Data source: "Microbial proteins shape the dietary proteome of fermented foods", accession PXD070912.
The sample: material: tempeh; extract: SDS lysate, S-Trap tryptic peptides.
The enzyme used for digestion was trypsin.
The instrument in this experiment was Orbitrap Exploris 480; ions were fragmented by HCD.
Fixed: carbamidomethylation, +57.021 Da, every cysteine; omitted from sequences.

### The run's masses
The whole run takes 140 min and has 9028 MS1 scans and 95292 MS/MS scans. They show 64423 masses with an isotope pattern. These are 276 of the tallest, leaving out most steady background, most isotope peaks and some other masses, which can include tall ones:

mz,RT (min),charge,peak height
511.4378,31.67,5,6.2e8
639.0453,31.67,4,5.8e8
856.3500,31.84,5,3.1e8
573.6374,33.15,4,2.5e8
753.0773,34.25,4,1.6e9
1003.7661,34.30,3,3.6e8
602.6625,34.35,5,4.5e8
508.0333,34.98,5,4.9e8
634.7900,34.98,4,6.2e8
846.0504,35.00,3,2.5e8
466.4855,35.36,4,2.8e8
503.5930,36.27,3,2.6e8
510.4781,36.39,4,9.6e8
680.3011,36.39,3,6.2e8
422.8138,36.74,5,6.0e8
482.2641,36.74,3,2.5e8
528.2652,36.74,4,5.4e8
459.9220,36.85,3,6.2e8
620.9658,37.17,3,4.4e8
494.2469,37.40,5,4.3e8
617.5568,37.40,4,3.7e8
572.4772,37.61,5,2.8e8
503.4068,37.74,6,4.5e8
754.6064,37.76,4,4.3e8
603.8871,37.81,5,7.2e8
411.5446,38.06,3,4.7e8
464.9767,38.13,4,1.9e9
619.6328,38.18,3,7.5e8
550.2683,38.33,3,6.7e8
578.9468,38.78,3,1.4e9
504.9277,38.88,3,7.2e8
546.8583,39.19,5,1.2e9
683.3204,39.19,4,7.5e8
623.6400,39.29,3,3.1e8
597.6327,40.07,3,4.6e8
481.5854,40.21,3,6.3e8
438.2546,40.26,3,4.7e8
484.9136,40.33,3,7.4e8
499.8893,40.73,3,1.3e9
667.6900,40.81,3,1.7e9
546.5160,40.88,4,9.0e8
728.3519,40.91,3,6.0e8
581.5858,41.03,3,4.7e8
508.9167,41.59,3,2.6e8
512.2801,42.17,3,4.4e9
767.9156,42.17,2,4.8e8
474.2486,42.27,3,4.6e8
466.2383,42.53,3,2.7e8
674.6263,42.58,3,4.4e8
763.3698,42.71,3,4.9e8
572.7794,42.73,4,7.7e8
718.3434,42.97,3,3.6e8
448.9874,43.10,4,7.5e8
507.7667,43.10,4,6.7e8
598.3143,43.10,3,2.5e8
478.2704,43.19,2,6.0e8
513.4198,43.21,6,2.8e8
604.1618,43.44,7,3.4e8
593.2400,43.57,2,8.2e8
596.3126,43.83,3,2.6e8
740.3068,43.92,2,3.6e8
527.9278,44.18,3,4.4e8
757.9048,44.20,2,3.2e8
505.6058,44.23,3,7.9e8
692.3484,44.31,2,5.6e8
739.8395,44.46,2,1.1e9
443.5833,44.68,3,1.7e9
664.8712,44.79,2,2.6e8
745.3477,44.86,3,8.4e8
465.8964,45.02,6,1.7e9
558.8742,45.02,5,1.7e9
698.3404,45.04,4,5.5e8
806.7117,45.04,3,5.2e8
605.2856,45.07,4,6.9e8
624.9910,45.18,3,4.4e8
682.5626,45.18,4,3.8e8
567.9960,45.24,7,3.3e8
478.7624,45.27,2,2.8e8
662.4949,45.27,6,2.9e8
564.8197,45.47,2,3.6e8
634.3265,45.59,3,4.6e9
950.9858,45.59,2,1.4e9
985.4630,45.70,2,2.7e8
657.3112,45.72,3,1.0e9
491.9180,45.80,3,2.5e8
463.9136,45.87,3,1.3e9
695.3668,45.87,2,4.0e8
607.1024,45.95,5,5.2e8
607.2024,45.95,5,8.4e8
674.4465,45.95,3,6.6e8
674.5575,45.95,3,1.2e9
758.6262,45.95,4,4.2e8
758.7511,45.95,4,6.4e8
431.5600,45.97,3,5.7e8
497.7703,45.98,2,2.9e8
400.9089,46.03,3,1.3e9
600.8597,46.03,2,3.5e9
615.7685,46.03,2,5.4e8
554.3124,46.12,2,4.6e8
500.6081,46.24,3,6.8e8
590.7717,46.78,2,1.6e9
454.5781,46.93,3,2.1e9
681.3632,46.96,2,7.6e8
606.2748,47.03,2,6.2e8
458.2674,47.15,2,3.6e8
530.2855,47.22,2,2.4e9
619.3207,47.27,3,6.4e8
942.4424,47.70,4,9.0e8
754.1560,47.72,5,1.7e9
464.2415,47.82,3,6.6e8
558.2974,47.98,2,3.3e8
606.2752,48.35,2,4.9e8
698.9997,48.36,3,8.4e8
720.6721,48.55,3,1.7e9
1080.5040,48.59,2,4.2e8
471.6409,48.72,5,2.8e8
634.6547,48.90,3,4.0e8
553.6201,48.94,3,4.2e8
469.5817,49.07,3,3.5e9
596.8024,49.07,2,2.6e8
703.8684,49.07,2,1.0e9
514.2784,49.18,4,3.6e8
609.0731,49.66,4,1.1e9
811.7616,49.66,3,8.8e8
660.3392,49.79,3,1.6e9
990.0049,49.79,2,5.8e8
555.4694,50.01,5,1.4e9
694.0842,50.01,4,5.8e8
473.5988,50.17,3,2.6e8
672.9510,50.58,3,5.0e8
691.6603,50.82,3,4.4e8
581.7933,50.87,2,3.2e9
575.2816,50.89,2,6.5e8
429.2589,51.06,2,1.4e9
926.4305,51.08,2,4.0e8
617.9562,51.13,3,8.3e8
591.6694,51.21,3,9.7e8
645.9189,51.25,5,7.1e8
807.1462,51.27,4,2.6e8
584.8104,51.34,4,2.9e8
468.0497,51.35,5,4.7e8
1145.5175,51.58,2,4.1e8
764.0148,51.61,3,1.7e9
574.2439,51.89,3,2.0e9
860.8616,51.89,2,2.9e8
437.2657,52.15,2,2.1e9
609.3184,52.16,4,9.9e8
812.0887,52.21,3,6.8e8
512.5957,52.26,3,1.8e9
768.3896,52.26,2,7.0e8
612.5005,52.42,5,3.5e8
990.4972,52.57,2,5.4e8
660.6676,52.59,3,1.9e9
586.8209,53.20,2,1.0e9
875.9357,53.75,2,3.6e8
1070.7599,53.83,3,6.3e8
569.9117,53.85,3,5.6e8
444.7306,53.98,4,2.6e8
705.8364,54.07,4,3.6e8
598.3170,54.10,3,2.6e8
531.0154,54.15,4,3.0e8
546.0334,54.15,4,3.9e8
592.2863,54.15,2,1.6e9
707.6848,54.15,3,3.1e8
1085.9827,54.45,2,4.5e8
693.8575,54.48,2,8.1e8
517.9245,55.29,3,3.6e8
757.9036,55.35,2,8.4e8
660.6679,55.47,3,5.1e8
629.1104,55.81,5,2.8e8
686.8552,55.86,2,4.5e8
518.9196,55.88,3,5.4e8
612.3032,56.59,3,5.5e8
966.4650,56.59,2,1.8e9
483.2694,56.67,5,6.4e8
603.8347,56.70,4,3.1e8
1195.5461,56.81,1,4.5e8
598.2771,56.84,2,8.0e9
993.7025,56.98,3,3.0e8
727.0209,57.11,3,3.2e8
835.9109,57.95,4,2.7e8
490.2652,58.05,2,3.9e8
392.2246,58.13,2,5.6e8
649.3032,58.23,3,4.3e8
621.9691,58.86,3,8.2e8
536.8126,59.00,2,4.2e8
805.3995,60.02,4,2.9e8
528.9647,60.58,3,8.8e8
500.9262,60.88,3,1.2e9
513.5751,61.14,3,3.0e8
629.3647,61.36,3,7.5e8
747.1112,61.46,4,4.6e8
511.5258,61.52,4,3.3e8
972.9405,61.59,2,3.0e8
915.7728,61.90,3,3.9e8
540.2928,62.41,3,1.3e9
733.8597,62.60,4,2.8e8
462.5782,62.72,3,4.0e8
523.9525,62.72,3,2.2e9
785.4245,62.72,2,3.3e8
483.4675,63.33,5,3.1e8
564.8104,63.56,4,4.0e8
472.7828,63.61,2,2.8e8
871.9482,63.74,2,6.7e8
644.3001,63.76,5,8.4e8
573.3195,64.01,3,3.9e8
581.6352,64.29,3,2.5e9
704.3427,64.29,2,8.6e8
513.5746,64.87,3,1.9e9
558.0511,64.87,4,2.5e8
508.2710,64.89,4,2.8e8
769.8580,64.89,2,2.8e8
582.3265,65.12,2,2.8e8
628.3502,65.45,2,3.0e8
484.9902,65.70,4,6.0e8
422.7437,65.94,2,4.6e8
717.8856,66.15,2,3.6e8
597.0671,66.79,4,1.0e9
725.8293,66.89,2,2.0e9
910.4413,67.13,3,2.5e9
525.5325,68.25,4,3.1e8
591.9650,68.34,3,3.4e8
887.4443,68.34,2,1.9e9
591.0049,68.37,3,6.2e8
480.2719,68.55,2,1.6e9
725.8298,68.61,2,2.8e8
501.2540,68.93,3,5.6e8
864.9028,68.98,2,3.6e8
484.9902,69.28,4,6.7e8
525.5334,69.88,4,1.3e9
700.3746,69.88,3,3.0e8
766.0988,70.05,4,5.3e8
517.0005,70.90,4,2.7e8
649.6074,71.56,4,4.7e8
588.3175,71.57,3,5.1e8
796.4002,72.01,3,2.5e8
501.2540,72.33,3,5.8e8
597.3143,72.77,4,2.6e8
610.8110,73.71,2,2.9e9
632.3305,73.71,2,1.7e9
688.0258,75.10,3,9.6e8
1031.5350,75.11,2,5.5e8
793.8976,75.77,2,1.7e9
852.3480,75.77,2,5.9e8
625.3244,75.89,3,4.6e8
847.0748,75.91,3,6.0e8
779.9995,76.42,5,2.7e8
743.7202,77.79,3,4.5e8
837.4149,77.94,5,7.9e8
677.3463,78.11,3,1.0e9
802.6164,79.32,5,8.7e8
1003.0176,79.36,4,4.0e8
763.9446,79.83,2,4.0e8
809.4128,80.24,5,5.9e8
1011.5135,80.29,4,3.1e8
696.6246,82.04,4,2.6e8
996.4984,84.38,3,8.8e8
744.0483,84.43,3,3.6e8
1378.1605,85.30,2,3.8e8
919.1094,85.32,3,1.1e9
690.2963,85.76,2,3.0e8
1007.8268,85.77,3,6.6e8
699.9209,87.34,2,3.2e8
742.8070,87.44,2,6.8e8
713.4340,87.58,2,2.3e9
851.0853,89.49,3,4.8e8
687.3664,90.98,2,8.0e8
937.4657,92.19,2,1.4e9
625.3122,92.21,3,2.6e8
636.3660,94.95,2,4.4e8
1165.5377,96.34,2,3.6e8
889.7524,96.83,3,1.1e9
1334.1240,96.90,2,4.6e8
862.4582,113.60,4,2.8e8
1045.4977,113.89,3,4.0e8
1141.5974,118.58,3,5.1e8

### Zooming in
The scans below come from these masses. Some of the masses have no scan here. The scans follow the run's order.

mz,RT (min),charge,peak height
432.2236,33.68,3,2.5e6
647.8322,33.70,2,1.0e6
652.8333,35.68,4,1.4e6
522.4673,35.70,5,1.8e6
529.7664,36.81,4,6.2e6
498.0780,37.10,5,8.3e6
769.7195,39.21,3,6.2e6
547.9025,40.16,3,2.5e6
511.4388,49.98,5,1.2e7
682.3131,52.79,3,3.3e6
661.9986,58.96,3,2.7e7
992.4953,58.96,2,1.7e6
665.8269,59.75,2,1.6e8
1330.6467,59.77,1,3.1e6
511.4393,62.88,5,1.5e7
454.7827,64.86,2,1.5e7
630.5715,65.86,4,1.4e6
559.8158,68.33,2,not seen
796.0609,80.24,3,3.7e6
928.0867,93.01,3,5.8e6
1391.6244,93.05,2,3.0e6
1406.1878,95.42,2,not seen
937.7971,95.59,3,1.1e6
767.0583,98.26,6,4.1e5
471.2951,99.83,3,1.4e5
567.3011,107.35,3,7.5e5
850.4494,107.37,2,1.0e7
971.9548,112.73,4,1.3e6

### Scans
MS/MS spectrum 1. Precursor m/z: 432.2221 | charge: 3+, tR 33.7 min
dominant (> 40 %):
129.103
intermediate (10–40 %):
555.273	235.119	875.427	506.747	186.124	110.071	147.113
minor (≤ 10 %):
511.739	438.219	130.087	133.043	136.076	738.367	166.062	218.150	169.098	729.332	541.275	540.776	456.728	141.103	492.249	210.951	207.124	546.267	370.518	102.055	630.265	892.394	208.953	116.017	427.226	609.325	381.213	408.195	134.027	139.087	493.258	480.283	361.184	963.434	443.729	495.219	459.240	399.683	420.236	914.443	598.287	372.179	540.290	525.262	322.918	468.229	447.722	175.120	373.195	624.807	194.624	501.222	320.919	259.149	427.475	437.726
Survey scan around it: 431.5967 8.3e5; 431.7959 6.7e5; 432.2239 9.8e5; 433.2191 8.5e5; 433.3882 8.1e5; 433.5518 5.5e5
Proposed peptide: GKPHHEEVYAK
Match probability: 0.99
Fragment ions:
ion	m/z
E immonium	102.055
H immonium	110.071
y(1)-18	129.103
y(1)-17	130.087
Y immonium	136.076
y(1)	147.113
b(2)-17	169.098
b(2)	186.124
int PH-28	207.124
y(2)	218.150
int PH	235.119
y(9)^3	370.518
int PHH	372.179
y(3)	381.213
b(7)-17^2	399.683
b(7)^2	408.195
b(4)	420.236
y(7)^2	438.219
y(4)	480.283
int HEEV	495.219
int PHHE	501.222
y(8)^2	506.747
y(9)-18^2	546.267
y(9)^2	555.273
y(5)	609.325
int PHHEE	630.265
int PHHEEV	729.332
y(6)	738.367
y(7)	875.427
b(8)	914.443

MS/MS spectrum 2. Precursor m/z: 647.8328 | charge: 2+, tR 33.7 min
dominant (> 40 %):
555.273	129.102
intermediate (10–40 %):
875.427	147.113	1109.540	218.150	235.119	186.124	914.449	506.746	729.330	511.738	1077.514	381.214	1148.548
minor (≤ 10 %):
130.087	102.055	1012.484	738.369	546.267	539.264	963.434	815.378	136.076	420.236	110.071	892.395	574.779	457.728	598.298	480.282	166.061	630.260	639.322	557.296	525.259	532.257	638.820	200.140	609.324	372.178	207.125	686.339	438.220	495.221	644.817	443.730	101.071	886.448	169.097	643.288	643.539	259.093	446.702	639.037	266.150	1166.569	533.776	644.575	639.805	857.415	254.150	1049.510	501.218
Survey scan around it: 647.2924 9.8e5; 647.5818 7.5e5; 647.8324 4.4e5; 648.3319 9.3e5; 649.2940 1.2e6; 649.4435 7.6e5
Same neutral mass as scan 1, in a different charge state and at about the same time. Recurring here: that scan's y(3), y(4), y(5), y(6), y(7), y(7)^2, y(8)^2 and y(9)^2.
Proposed peptide: GKPHHEEVYAK
Match probability: 0.99
Fragment ions:
ion	m/z
E immonium	102.055
H immonium	110.071
y(1)-18	129.102
y(1)-17	130.087
Y immonium	136.076
y(1)	147.113
b(2)-17	169.097
b(2)	186.124
y(2)-18	200.140
int PH-28	207.125
y(2)	218.150
int PH	235.119
int EE	259.093
b(3)-17	266.150
int PHH	372.178
y(3)	381.214
b(4)	420.236
y(7)^2	438.220
b(8)^2	457.728
y(4)	480.282
int HEEV	495.221
int PHHE	501.218
y(8)^2	506.746
b(9)^2	539.264
y(9)-18^2	546.267
y(9)^2	555.273
b(5)	557.296
b(10)^2	574.779
y(5)	609.324
int PHHEE	630.260
precursor-18^2	638.820
precursor-17^2	639.322
b(6)	686.339
int PHHEEV	729.330
y(6)	738.369
b(7)	815.378
y(7)-18	857.415
y(7)	875.427
b(8)	914.449
y(8)	1012.484
b(9)	1077.514
y(9)	1109.540
b(10)	1148.548

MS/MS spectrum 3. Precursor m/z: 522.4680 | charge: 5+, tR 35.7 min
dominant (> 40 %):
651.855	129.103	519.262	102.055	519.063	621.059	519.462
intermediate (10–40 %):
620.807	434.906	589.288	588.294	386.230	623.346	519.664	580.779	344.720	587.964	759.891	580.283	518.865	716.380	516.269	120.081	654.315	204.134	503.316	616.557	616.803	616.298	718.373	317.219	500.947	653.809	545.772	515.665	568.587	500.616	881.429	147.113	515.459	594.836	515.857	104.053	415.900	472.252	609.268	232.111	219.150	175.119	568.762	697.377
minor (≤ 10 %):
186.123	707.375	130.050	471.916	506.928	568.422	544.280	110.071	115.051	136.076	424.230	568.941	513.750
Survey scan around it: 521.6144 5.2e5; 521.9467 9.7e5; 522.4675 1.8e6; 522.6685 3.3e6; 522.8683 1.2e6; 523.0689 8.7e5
Proposed peptide: KPFKNTMGGESEGGGGKEEGKSVIGK
Match probability: 0.90
Fragment ions:
ion	m/z
E immonium	102.055
M immonium	104.053
int GG	115.051
F immonium	120.081
y(1)-18	129.103
y(1)	147.113
y(2)-18	186.123
y(2)	204.134
y(3)	317.219
y(7)^2	344.720
y(13)^3	415.900
b(7)^2	424.230
y(14)^3	434.906
b(9)-18^2	472.252
y(5)	503.316
y(16)^3	506.928
precursor-18^5	518.865
precursor-17^5	519.063
precursor-17^5 iso1	519.262
precursor-17^5 iso2	519.462
precursor-17^5 iso3	519.664
b(10)^2	545.772
b(11)-18^2	580.283
b(11)-17^2	580.779
y(19)^3	587.964
y(19)^3 iso1	588.294
b(11)^2	589.288
y(12)^2	594.836
y(13)^2	623.346
y(14)^2	651.855
b(12)^2	653.809
b(12)^2 iso1	654.315
y(15)-18^2	707.375
y(15)^2	716.380
y(16)^2	759.891
y(19)^2	881.429

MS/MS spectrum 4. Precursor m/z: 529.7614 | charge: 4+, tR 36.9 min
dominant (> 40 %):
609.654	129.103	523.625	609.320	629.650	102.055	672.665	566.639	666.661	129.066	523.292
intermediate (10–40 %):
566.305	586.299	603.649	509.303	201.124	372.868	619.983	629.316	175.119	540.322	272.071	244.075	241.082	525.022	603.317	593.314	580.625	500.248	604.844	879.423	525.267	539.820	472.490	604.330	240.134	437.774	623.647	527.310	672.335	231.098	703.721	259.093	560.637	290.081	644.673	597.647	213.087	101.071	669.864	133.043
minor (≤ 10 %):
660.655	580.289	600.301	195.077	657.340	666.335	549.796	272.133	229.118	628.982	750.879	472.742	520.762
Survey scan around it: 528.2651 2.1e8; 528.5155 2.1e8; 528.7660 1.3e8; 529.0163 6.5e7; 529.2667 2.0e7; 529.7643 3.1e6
Proposed peptide: EETGEEKQSSLEEISKHR
Match probability: 0.90
Fragment ions:
ion	m/z
Q immonium	101.071
a(1)	102.055
y(1)	175.119
a(2)	231.098
b(2)-18	241.082
b(2)	259.093
y(4)	527.310
y(9)^2	549.796
y(15)^3	586.299
y(10)^2	593.314
y(16)^3	619.983
y(11)^2	657.340

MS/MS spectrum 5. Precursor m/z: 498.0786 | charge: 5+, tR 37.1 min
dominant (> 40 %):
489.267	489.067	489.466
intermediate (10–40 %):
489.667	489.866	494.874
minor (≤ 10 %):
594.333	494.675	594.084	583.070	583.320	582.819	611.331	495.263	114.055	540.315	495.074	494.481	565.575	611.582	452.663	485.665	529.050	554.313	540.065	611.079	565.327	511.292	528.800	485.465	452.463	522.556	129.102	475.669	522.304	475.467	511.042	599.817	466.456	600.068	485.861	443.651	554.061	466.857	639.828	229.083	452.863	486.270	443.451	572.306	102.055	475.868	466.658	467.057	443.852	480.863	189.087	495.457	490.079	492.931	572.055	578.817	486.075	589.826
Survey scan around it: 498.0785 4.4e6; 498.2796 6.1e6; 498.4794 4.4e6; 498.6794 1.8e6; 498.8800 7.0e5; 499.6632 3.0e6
Proposed peptide: unknown

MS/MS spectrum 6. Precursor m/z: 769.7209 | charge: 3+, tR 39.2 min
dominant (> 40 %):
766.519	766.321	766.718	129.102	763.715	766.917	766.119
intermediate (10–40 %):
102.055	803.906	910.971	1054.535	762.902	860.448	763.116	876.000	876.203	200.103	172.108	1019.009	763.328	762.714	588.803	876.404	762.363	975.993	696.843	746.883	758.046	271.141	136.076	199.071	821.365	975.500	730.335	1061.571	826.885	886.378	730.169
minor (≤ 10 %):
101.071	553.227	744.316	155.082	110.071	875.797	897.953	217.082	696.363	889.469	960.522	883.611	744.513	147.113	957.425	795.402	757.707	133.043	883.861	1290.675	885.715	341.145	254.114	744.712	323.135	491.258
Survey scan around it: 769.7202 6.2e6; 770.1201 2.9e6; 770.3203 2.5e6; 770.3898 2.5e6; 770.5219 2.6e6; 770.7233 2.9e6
Proposed peptide: QAASETLNTTTQTAQEKSAQAK
Match probability: 0.99
Fragment ions:
ion	m/z
a(1)	101.071
E immonium	102.055
y(1)-18	129.102
y(1)	147.113
a(2)	172.108
b(2)	200.103
b(3)-17	254.114
b(3)	271.141
b(4)-17	341.145
y(13)^2	696.363
y(14)^2	746.883
precursor-18^3	763.715
y(15)-17^2	795.402
y(15)^2	803.906
y(16)^2	860.448
y(8)	889.469
y(17)^2	910.971
y(9)	960.522
y(18)^2	975.500
y(18)^2 iso1	975.993
y(19)^2	1019.009
y(20)^2	1054.535
y(10)	1061.571
y(12)	1290.675

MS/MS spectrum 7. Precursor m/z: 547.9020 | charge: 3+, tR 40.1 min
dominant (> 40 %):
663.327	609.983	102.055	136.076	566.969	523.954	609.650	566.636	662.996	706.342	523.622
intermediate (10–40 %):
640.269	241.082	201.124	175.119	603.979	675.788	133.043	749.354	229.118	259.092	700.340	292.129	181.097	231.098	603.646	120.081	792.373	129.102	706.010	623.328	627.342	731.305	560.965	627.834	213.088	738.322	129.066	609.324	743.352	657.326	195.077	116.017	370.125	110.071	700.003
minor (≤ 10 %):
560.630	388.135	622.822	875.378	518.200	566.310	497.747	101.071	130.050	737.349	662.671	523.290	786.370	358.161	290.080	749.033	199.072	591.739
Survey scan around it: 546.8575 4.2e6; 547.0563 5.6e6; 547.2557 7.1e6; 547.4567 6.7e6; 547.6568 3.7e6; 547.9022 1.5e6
Proposed peptide: YQAPFCHSTQCSR
Match probability: 0.90
Fragment ions:
ion	m/z
Q immonium	101.071
H immonium	110.071
F immonium	120.081
C(cam) immonium	133.043
Y immonium	136.076
y(1)	175.119
b(2)	292.129
y(9)^2	591.739
y(10)^2	640.269
y(11)^2	675.788
y(12)-17^2	731.305
y(6)	738.322
y(7)	875.378

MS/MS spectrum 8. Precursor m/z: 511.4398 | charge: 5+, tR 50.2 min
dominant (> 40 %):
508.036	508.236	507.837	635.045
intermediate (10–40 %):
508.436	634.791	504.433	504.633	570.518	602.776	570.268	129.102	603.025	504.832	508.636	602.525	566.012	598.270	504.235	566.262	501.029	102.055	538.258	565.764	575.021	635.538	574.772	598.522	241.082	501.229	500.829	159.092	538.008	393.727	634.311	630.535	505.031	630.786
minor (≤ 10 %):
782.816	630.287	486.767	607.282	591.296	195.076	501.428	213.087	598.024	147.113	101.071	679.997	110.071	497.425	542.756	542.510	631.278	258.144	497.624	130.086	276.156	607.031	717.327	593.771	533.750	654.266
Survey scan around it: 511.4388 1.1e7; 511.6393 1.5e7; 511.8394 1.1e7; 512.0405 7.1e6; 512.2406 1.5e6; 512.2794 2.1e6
Proposed peptide: unidentified

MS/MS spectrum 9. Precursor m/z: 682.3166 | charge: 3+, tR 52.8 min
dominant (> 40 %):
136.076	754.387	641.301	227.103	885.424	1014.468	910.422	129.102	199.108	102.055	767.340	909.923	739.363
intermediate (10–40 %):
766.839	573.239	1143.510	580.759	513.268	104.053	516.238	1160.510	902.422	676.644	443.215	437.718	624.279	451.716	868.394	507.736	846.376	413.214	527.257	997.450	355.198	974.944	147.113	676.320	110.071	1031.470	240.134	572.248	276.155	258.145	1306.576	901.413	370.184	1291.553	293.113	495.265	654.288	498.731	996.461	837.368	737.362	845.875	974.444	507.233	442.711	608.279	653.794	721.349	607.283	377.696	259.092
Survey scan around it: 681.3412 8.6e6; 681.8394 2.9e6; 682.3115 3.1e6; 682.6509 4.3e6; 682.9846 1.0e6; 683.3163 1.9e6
Proposed peptide: PEKGTPEYEEMINNHEK
Match probability: 0.99
Fragment ions:
ion	m/z
E immonium	102.055
M immonium	104.053
H immonium	110.071
y(1)-18	129.102
Y immonium	136.076
y(1)	147.113
a(2)	199.108
b(2)	227.103
y(2)-18	258.145
int EE	259.092
y(2)	276.155
int EY	293.113
b(3)	355.198
b(7)^2	370.184
y(6)^2	377.696
y(3)	413.214
b(8)-18^2	442.711
y(7)^2	443.215
b(8)^2	451.716
y(8)-18^2	498.731
b(9)-18^2	507.233
y(8)^2	507.736
b(5)	513.268
b(9)^2	516.238
y(4)	527.257
b(10)^2	580.759
y(5)-17	624.279
y(5)	641.301
y(10)^2	653.794
precursor-17^3	676.644
b(7)-18	721.349
y(6)-17	737.362
b(7)	739.363
y(6)	754.387
y(12)^2	766.839
y(12)^2 iso1	767.340
y(14)-17^2	837.368
y(14)^2	845.875
y(14)^2 iso1	846.376
y(7)-17	868.394
y(7)	885.424
y(15)-17^2	901.413
b(8)	902.422
y(15)^2	909.923
y(15)^2 iso1	910.422
y(16)^2	974.444
y(16)^2 iso1	974.944
y(8)-18	996.461
y(8)-17	997.450
y(8)	1014.468
b(9)	1031.470
y(9)	1143.510
b(10)	1160.510
b(11)	1291.553
y(10)	1306.576

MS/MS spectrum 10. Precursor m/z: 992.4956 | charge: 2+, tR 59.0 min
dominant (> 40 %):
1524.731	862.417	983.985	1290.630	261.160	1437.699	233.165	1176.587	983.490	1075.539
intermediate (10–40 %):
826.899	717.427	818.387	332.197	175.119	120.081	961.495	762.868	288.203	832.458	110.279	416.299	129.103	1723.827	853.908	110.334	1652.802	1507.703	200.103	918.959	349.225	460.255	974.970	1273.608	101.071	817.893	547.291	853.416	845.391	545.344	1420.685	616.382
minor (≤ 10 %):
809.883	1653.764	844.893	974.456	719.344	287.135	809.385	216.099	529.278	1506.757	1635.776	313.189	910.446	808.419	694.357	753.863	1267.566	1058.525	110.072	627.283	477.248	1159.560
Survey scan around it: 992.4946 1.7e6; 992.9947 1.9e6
Proposed peptide: FLAQSFNTNEDTAEKLR
Match probability: 0.99
Fragment ions:
ion	m/z
Q immonium	101.071
F immonium	120.081
y(1)	175.119
int AQ	200.103
int QS	216.099
a(2)	233.165
b(2)	261.160
int AQS	287.135
y(2)	288.203
int LAQ	313.189
b(3)	332.197
y(3)	416.299
b(4)	460.255
b(5)-18	529.278
y(4)	545.344
b(5)	547.291
y(5)	616.382
b(6)	694.357
y(6)	717.427
y(13)-18^2	753.863
y(13)^2	762.868
y(14)-18^2	817.893
y(14)-17^2	818.387
y(14)^2	826.899
y(7)	832.458
y(15)-18^2	853.416
y(15)-17^2	853.908
y(15)^2	862.417
y(16)-17^2	910.446
y(16)^2	918.959
y(8)	961.495
precursor-18^2	983.490
precursor-17^2	983.985
y(9)	1075.539
y(10)-17	1159.560
y(10)	1176.587
b(11)	1267.566
y(11)-17	1273.608
y(11)	1290.630
y(12)	1437.699
y(13)-17	1507.703
y(13)	1524.731
y(14)-17	1635.776
y(14)	1652.802
y(15)	1723.827

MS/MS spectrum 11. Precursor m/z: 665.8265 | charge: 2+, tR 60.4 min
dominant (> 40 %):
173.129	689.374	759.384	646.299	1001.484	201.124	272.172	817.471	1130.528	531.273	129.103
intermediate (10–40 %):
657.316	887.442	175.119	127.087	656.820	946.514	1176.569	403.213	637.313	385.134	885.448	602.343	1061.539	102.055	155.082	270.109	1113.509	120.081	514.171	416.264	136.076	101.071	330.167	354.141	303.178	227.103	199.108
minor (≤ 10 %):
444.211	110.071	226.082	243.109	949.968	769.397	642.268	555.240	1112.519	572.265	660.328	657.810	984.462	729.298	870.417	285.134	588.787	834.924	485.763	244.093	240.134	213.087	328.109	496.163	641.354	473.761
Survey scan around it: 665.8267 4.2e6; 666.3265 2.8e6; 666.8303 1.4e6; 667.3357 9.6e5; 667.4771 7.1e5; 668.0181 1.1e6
Proposed peptide: GPDDEKSWLQR
Match probability: 0.99
Fragment ions:
ion	m/z
Q immonium	101.071
E immonium	102.055
a(2)	127.087
b(2)	155.082
y(1)	175.119
b(3)	270.109
y(2)	303.178
b(4)	385.134
y(3)	416.264
y(7)^2	473.761
b(5)-18	496.163
y(8)^2	531.273
y(9)^2	588.787
y(4)	602.343
y(10)^2	637.313
b(6)	642.268
precursor-18^2	656.820
precursor-17^2	657.316
y(5)	689.374
b(7)	729.298
y(6)	817.471
y(7)	946.514
y(8)	1061.539
y(9)	1176.569

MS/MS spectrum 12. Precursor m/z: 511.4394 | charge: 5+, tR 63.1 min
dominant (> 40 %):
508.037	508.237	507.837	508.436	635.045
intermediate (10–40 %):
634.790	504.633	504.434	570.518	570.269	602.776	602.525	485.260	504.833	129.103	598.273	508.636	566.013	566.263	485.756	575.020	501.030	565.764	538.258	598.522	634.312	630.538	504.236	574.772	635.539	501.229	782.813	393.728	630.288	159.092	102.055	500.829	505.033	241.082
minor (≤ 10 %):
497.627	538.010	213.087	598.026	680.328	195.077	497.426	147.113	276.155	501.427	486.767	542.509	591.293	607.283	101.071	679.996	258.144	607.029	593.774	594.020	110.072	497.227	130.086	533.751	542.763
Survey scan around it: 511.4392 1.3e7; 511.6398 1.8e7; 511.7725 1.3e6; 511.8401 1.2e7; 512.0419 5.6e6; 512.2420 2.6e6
Proposed peptide: unidentified

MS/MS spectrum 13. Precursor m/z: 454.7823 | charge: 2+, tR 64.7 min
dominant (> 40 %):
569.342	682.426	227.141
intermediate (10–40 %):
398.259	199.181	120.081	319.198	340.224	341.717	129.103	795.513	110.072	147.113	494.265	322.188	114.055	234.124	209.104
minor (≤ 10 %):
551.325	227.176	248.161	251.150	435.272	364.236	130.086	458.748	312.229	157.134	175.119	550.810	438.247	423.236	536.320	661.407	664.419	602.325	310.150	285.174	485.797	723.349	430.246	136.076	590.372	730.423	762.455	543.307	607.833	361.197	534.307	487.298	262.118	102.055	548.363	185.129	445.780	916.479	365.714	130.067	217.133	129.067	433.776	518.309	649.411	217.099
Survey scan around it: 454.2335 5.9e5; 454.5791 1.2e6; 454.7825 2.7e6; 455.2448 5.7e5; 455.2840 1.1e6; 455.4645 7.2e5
Proposed peptide: [Acetyl]-ALILHATK
Match probability: 0.99
Fragment ions:
ion	m/z
H immonium	110.072
b(1)	114.055
y(1)-18	129.103
y(1)-17	130.086
y(1)	147.113
int LI-28	199.181
int HA	209.104
b(2)	227.141
int LI	227.176
y(2)	248.161
int LH	251.150
y(5)^2	285.174
int HAT	310.150
a(3)	312.229
y(3)	319.198
int LHA	322.188
b(3)	340.224
y(6)^2	341.717
int ILH	364.236
y(7)^2	398.259
int LHAT	423.236
int ILHA	435.272
y(4)-18	438.247
precursor-18^2	445.780
y(5)	569.342
b(5)	590.372
b(6)	661.407
y(6)-18	664.419
y(6)	682.426
b(7)	762.455
y(7)	795.513

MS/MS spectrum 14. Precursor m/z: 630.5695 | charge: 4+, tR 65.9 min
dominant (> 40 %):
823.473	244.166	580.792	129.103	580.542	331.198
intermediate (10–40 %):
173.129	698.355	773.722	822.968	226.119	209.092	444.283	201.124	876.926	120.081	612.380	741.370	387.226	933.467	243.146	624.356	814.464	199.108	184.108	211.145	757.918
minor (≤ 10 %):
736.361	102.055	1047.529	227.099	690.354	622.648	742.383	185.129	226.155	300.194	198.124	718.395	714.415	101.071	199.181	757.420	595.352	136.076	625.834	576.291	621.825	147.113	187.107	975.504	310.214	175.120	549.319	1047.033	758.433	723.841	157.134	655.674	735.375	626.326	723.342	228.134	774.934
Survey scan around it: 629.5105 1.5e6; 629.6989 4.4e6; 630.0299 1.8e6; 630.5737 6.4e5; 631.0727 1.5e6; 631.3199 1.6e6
Proposed peptide: SIPEGAVICNVEHHVGDRGVFAR
Match probability: 0.90
Fragment ions:
ion	m/z
E immonium	102.055
F immonium	120.081
a(2)	173.129
y(1)	175.120
b(2)	201.124
int GAV	228.134
y(5)	549.319
y(21)^4	580.542
y(21)^4 iso1	580.792
y(16)^3	622.648
y(11)^2	625.834
y(17)^3	655.674
y(12)^2	690.354
y(19)^3	698.355
y(20)^3	741.370
y(21)^3	773.722
y(15)^2	876.926
y(16)^2	933.467
y(19)^2	1047.033
y(19)^2 iso1	1047.529

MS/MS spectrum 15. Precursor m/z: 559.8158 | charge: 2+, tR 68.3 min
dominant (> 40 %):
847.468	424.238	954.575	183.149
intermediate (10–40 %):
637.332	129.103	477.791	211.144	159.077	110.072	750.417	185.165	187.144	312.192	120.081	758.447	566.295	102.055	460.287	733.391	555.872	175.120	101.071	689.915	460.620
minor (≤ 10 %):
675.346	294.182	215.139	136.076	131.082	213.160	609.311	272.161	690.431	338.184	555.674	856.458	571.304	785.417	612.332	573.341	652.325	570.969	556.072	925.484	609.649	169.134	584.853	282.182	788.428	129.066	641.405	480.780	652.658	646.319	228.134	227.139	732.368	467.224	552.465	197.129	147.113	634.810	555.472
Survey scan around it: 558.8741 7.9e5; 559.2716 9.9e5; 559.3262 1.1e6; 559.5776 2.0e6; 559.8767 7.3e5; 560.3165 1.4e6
Proposed peptide: SALPLAVEYR
Match probability: 0.99
Fragment ions:
ion	m/z
E immonium	102.055
a(2)	131.082
Y immonium	136.076
b(2)	159.077
y(1)	175.120
b(3)	272.161
int ALP	282.182
y(2)	338.184
y(7)^2	424.238
y(3)	467.224
y(8)^2	480.780
y(4)	566.295
y(5)	637.332
y(6)-17	733.391
y(6)	750.417
y(7)	847.468

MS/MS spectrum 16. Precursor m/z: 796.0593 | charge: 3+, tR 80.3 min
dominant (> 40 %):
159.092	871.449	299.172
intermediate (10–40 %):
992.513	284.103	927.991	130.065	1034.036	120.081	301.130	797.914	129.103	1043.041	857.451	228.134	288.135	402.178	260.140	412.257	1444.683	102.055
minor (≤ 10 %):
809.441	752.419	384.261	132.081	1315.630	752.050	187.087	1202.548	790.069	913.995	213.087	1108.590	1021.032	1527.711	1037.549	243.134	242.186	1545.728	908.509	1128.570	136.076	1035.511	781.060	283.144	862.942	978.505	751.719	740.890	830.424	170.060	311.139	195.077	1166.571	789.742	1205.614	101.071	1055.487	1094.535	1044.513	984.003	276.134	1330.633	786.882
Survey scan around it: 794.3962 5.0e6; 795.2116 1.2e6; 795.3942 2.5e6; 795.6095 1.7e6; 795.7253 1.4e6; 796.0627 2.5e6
Proposed peptide: FQKPGEMEAQMAEVGTEYVLK with an M+1 precursor
Match probability: 0.90
Fragment ions:
ion	m/z
Q immonium	101.071
E immonium	102.055
F immonium	120.081
y(1)-18	129.103
Y immonium	136.076
y(2)-18	242.186
b(2)	276.134
y(6)	752.419
y(7)	809.441
y(8)	908.509
y(9)	1037.549
y(10)	1108.590

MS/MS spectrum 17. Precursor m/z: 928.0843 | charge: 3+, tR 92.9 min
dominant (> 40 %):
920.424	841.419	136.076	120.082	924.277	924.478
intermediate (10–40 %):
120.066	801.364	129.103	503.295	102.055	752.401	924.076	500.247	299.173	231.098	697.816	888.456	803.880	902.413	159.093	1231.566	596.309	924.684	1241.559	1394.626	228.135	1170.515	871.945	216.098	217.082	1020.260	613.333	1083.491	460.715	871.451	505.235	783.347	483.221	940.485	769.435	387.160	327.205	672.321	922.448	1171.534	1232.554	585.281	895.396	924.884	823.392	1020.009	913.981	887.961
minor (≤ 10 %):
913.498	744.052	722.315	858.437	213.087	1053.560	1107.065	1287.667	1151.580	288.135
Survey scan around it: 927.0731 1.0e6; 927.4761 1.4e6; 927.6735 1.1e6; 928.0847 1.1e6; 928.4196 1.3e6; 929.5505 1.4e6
Proposed peptide: NTGNLLGVCGMNYFASYPTKEESET
Match probability: 0.99
Fragment ions:
ion	m/z
y(1)-18	102.055
y(1)	120.066
F immonium	120.082
Y immonium	136.076
b(2)	216.098
int ES	217.082
int NL	228.135
y(2)-18	231.098
int PTK	327.205
b(4)	387.160
y(8)^2	460.715
b(5)-17	483.221
b(5)	500.247
b(6)-17	596.309
b(6)	613.333
int PTKEES	672.321
y(6)	722.315
b(8)-17	752.401
b(8)	769.435
y(8)-18	902.413
y(8)	920.424
y(9)	1083.491
y(10)	1170.515
b(12)	1231.566
y(11)	1241.559
b(13)	1394.626

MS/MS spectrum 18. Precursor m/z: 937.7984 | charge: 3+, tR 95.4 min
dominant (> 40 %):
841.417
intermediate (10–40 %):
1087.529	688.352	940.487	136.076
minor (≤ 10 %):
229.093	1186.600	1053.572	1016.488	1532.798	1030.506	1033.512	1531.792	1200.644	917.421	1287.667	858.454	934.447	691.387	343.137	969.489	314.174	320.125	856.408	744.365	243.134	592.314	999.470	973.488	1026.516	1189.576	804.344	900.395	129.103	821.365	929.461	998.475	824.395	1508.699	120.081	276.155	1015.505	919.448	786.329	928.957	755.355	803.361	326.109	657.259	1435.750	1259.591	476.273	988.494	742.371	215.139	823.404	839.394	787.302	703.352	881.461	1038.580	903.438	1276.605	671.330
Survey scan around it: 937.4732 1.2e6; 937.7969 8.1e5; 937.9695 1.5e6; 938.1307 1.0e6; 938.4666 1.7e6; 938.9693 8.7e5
Proposed peptide: IEAIDEANLGYSYSVVGGDGLPDTVEK
Match probability: 0.99
Fragment ions:
ion	m/z
y(1)-18	129.103
Y immonium	136.076
a(2)	215.139
b(2)	243.134
y(2)	276.155
b(3)	314.174
y(4)	476.273
b(6)	671.330
y(6)	688.352
b(7)	742.371
b(8)	856.408
y(8)	858.454
b(9)	969.489
y(9)	973.488
b(10)	1026.516
y(10)	1030.506
y(11)	1087.529
y(12)	1186.600
b(11)	1189.576
b(12)-17	1259.591
b(12)	1276.605
b(14)-18	1508.699
Another precursor seems to contribute: NNNPFSFLVPPQESQR/2 at m/z 937.47, with b(2) 229.093, b(3) 343.137, y(6) 744.365, b(7) 821.365, y(7) 841.417, b(8) 934.447, y(8) 940.487, b(9) 1033.512, y(9) 1053.572, y(10) 1200.644, y(11) 1287.667, y(13) 1531.792

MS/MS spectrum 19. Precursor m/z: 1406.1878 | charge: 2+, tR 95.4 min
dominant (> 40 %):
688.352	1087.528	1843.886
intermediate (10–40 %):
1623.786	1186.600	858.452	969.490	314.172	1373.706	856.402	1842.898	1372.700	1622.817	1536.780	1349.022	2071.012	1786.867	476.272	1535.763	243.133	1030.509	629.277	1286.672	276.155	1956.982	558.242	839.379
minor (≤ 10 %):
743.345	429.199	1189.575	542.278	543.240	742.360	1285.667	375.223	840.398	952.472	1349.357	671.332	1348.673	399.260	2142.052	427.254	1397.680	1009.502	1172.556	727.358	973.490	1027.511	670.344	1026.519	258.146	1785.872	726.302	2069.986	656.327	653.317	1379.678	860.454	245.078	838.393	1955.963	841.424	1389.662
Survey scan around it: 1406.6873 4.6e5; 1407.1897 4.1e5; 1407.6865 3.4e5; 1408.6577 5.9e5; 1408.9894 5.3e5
Same neutral mass as scan 18, at another charge and at about the same time. The peaks in common include scan 18's y(2), y(4), y(6), y(8), y(9), y(10), y(11) and y(12).
Proposed peptide: IEAIDEANLGYSYSVVGGDGLPDTVEK
Match probability: 0.99
Fragment ions:
ion	m/z
b(2)	243.133
int DE	245.078
y(2)-18	258.146
y(2)	276.155
b(3)	314.172
y(3)	375.223
a(4)	399.260
b(4)	427.254
int EAID	429.199
y(4)	476.272
b(5)	542.278
b(6)-18	653.317
y(6)-18	670.344
b(6)	671.332
y(6)	688.352
b(7)	742.360
b(8)-18	838.393
b(8)-17	839.379
y(8)-17	841.424
b(8)	856.402
y(8)	858.452
b(9)-17	952.472
b(9)	969.490
y(9)	973.490
b(10)-17	1009.502
b(10)	1026.519
y(10)	1030.509
y(11)	1087.528
b(11)-17	1172.556
y(12)	1186.600
b(11)	1189.575
y(13)	1285.667
y(13) iso1	1286.672
y(14)	1372.700
y(14) iso1	1373.706
precursor-17^2	1397.680
y(15)	1535.763
y(16)	1622.817
y(17)	1785.872
y(18)	1842.898
y(19)	1955.963
y(20)	2069.986

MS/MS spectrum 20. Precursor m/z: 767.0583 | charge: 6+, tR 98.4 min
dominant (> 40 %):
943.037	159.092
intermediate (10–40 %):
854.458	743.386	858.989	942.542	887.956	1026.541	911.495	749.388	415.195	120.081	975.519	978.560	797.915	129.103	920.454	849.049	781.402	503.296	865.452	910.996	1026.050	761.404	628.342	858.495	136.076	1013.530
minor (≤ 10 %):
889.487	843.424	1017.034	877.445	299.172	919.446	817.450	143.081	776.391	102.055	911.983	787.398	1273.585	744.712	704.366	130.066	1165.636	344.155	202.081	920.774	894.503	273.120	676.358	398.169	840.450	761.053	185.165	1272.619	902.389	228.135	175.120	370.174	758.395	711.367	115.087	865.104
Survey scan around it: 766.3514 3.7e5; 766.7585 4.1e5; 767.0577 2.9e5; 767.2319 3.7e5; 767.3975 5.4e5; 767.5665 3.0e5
Proposed peptide: no reliable match

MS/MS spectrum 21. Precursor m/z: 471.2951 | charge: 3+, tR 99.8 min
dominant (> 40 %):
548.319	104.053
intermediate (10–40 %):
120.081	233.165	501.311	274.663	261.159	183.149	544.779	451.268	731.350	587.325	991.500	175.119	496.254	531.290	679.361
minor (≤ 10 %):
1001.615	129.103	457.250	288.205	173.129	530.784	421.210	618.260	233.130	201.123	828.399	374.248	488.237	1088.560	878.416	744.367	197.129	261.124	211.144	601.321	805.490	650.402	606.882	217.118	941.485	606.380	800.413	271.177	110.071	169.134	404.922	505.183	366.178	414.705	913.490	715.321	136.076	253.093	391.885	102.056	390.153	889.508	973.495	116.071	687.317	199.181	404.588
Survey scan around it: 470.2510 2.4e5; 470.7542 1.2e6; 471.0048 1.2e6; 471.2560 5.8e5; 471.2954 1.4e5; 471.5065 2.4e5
Proposed peptide: ISPLPVLKEIFR
Match probability: 0.70
Also possible: ISPIPVLKEIFR, probability 0.20
Mass alone cannot separate the I and L versions.
Fragment ions (top candidate):
ion	m/z
E immonium	102.056
F immonium	120.081
a(2)	173.129
y(1)	175.119
b(2)	201.123
y(10)^3	404.588
y(10)^3 iso1	404.922
y(8)^2	501.311
y(10)^2	606.380
y(10)^2 iso1	606.882
y(6)	805.490
y(8)	1001.615
Another precursor seems to contribute: LFLLDHHDPIMPYLR/4 at m/z 470.75, with b(2) 261.159, y(2) 288.205, y(3) 451.268, y(4) 548.319, y(5) 679.361, b(8) 991.500, b(9) 1088.560

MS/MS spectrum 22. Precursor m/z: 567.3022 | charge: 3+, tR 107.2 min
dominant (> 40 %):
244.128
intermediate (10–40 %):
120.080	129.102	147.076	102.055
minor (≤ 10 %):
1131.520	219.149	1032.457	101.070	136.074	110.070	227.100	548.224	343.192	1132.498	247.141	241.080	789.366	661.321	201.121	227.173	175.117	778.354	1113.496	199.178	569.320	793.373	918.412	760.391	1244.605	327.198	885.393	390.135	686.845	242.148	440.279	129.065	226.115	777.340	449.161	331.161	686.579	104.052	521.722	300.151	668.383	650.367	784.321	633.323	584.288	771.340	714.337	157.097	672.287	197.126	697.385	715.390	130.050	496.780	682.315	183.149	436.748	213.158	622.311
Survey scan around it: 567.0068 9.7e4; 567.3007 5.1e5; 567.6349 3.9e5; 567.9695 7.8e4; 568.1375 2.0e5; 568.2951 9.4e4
Proposed peptide: VFDGELQEGGVLIVPQ
Match probability: 0.99
Fragment ions:
ion	m/z
Q immonium	101.070
E immonium	102.055
F immonium	120.080
y(1)-18	129.065
int GV-28	129.102
y(1)-17	130.050
y(1)	147.076
int GV	157.097
int VP	197.126
int LI-28	199.178
int VL	213.158
a(2)	219.149
y(2)-18	226.115
y(2)-17	227.100
int LI	227.173
int LQ	242.148
y(2)	244.128
b(2)	247.141
int GEL	300.151
int GGVL	327.198
y(3)	343.192
int FDGE	449.161
b(5)	548.224
a(6)	633.323
b(6)	661.321
b(7)	789.366
b(8)	918.412
b(10)	1032.457
b(11)-18	1113.496
b(11)	1131.520
b(12)	1244.605

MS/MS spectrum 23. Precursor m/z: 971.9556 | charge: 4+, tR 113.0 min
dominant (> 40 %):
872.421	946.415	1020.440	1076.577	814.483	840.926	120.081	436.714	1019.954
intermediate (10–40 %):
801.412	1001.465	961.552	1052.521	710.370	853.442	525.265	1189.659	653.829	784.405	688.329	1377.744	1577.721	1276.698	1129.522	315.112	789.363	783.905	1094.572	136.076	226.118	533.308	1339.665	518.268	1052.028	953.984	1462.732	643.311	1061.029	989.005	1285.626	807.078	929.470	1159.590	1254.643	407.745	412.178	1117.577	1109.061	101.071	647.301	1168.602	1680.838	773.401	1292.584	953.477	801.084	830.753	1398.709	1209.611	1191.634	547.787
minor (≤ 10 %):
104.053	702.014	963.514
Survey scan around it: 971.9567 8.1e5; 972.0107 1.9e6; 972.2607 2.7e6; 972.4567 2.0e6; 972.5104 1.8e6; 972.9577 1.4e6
Proposed peptide: GPQEIYIQQGNGIFGMIFPGCPSTYQEPQESQQR
Match probability: 0.90
Fragment ions:
ion	m/z
Q immonium	101.071
M immonium	104.053
F immonium	120.081
Y immonium	136.076
int PQ	226.118
int PGC	315.112
b(4)	412.178
y(7)^2	436.714
y(4)	518.268
b(5)	525.265
b(6)	688.329
y(13)^2	789.363
b(7)	801.412
y(7)	872.421
b(8)	929.470
y(16)^2	946.415
y(8)	1001.465
y(17)^2	1019.954
y(9)	1129.522
b(12)	1285.626
y(10)	1292.584
b(13)	1398.709
y(13)	1577.721

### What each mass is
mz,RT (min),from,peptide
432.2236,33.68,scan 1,GKPHHEEVYAK
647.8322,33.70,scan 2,GKPHHEEVYAK
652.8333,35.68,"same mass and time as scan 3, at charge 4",KPFKNTMGGESEGGGGKEEGKSVIGK
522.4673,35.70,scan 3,KPFKNTMGGESEGGGGKEEGKSVIGK
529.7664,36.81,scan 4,EETGEEKQSSLEEISKHR
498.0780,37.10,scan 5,unassigned
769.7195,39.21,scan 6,QAASETLNTTTQTAQEKSAQAK
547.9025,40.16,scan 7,YQAPFCHSTQCSR
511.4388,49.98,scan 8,unassigned
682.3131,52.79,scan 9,PEKGTPEYEEMINNHEK
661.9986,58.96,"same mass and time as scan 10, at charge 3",FLAQSFNTNEDTAEKLR
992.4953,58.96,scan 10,FLAQSFNTNEDTAEKLR
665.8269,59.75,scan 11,GPDDEKSWLQR
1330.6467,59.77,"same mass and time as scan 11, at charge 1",GPDDEKSWLQR
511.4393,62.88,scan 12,unassigned
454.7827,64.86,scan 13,[Acetyl]-ALILHATK
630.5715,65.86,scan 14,SIPEGAVICNVEHHVGDRGVFAR
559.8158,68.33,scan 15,SALPLAVEYR
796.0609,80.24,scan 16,FQKPGEMEAQMAEVGTEYVLK with an M+1 precursor
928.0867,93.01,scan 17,NTGNLLGVCGMNYFASYPTKEESET
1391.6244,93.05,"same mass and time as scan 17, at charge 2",NTGNLLGVCGMNYFASYPTKEESET
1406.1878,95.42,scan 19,IEAIDEANLGYSYSVVGGDGLPDTVEK
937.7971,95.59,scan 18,IEAIDEANLGYSYSVVGGDGLPDTVEK
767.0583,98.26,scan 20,unassigned
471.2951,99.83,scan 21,ISPLPVLKEIFR (I or L uncertain)
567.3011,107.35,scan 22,VFDGELQEGGVLIVPQ
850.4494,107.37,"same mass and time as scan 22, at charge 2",VFDGELQEGGVLIVPQ
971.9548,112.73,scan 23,GPQEIYIQQGNGIFGMIFPGCPSTYQEPQESQQR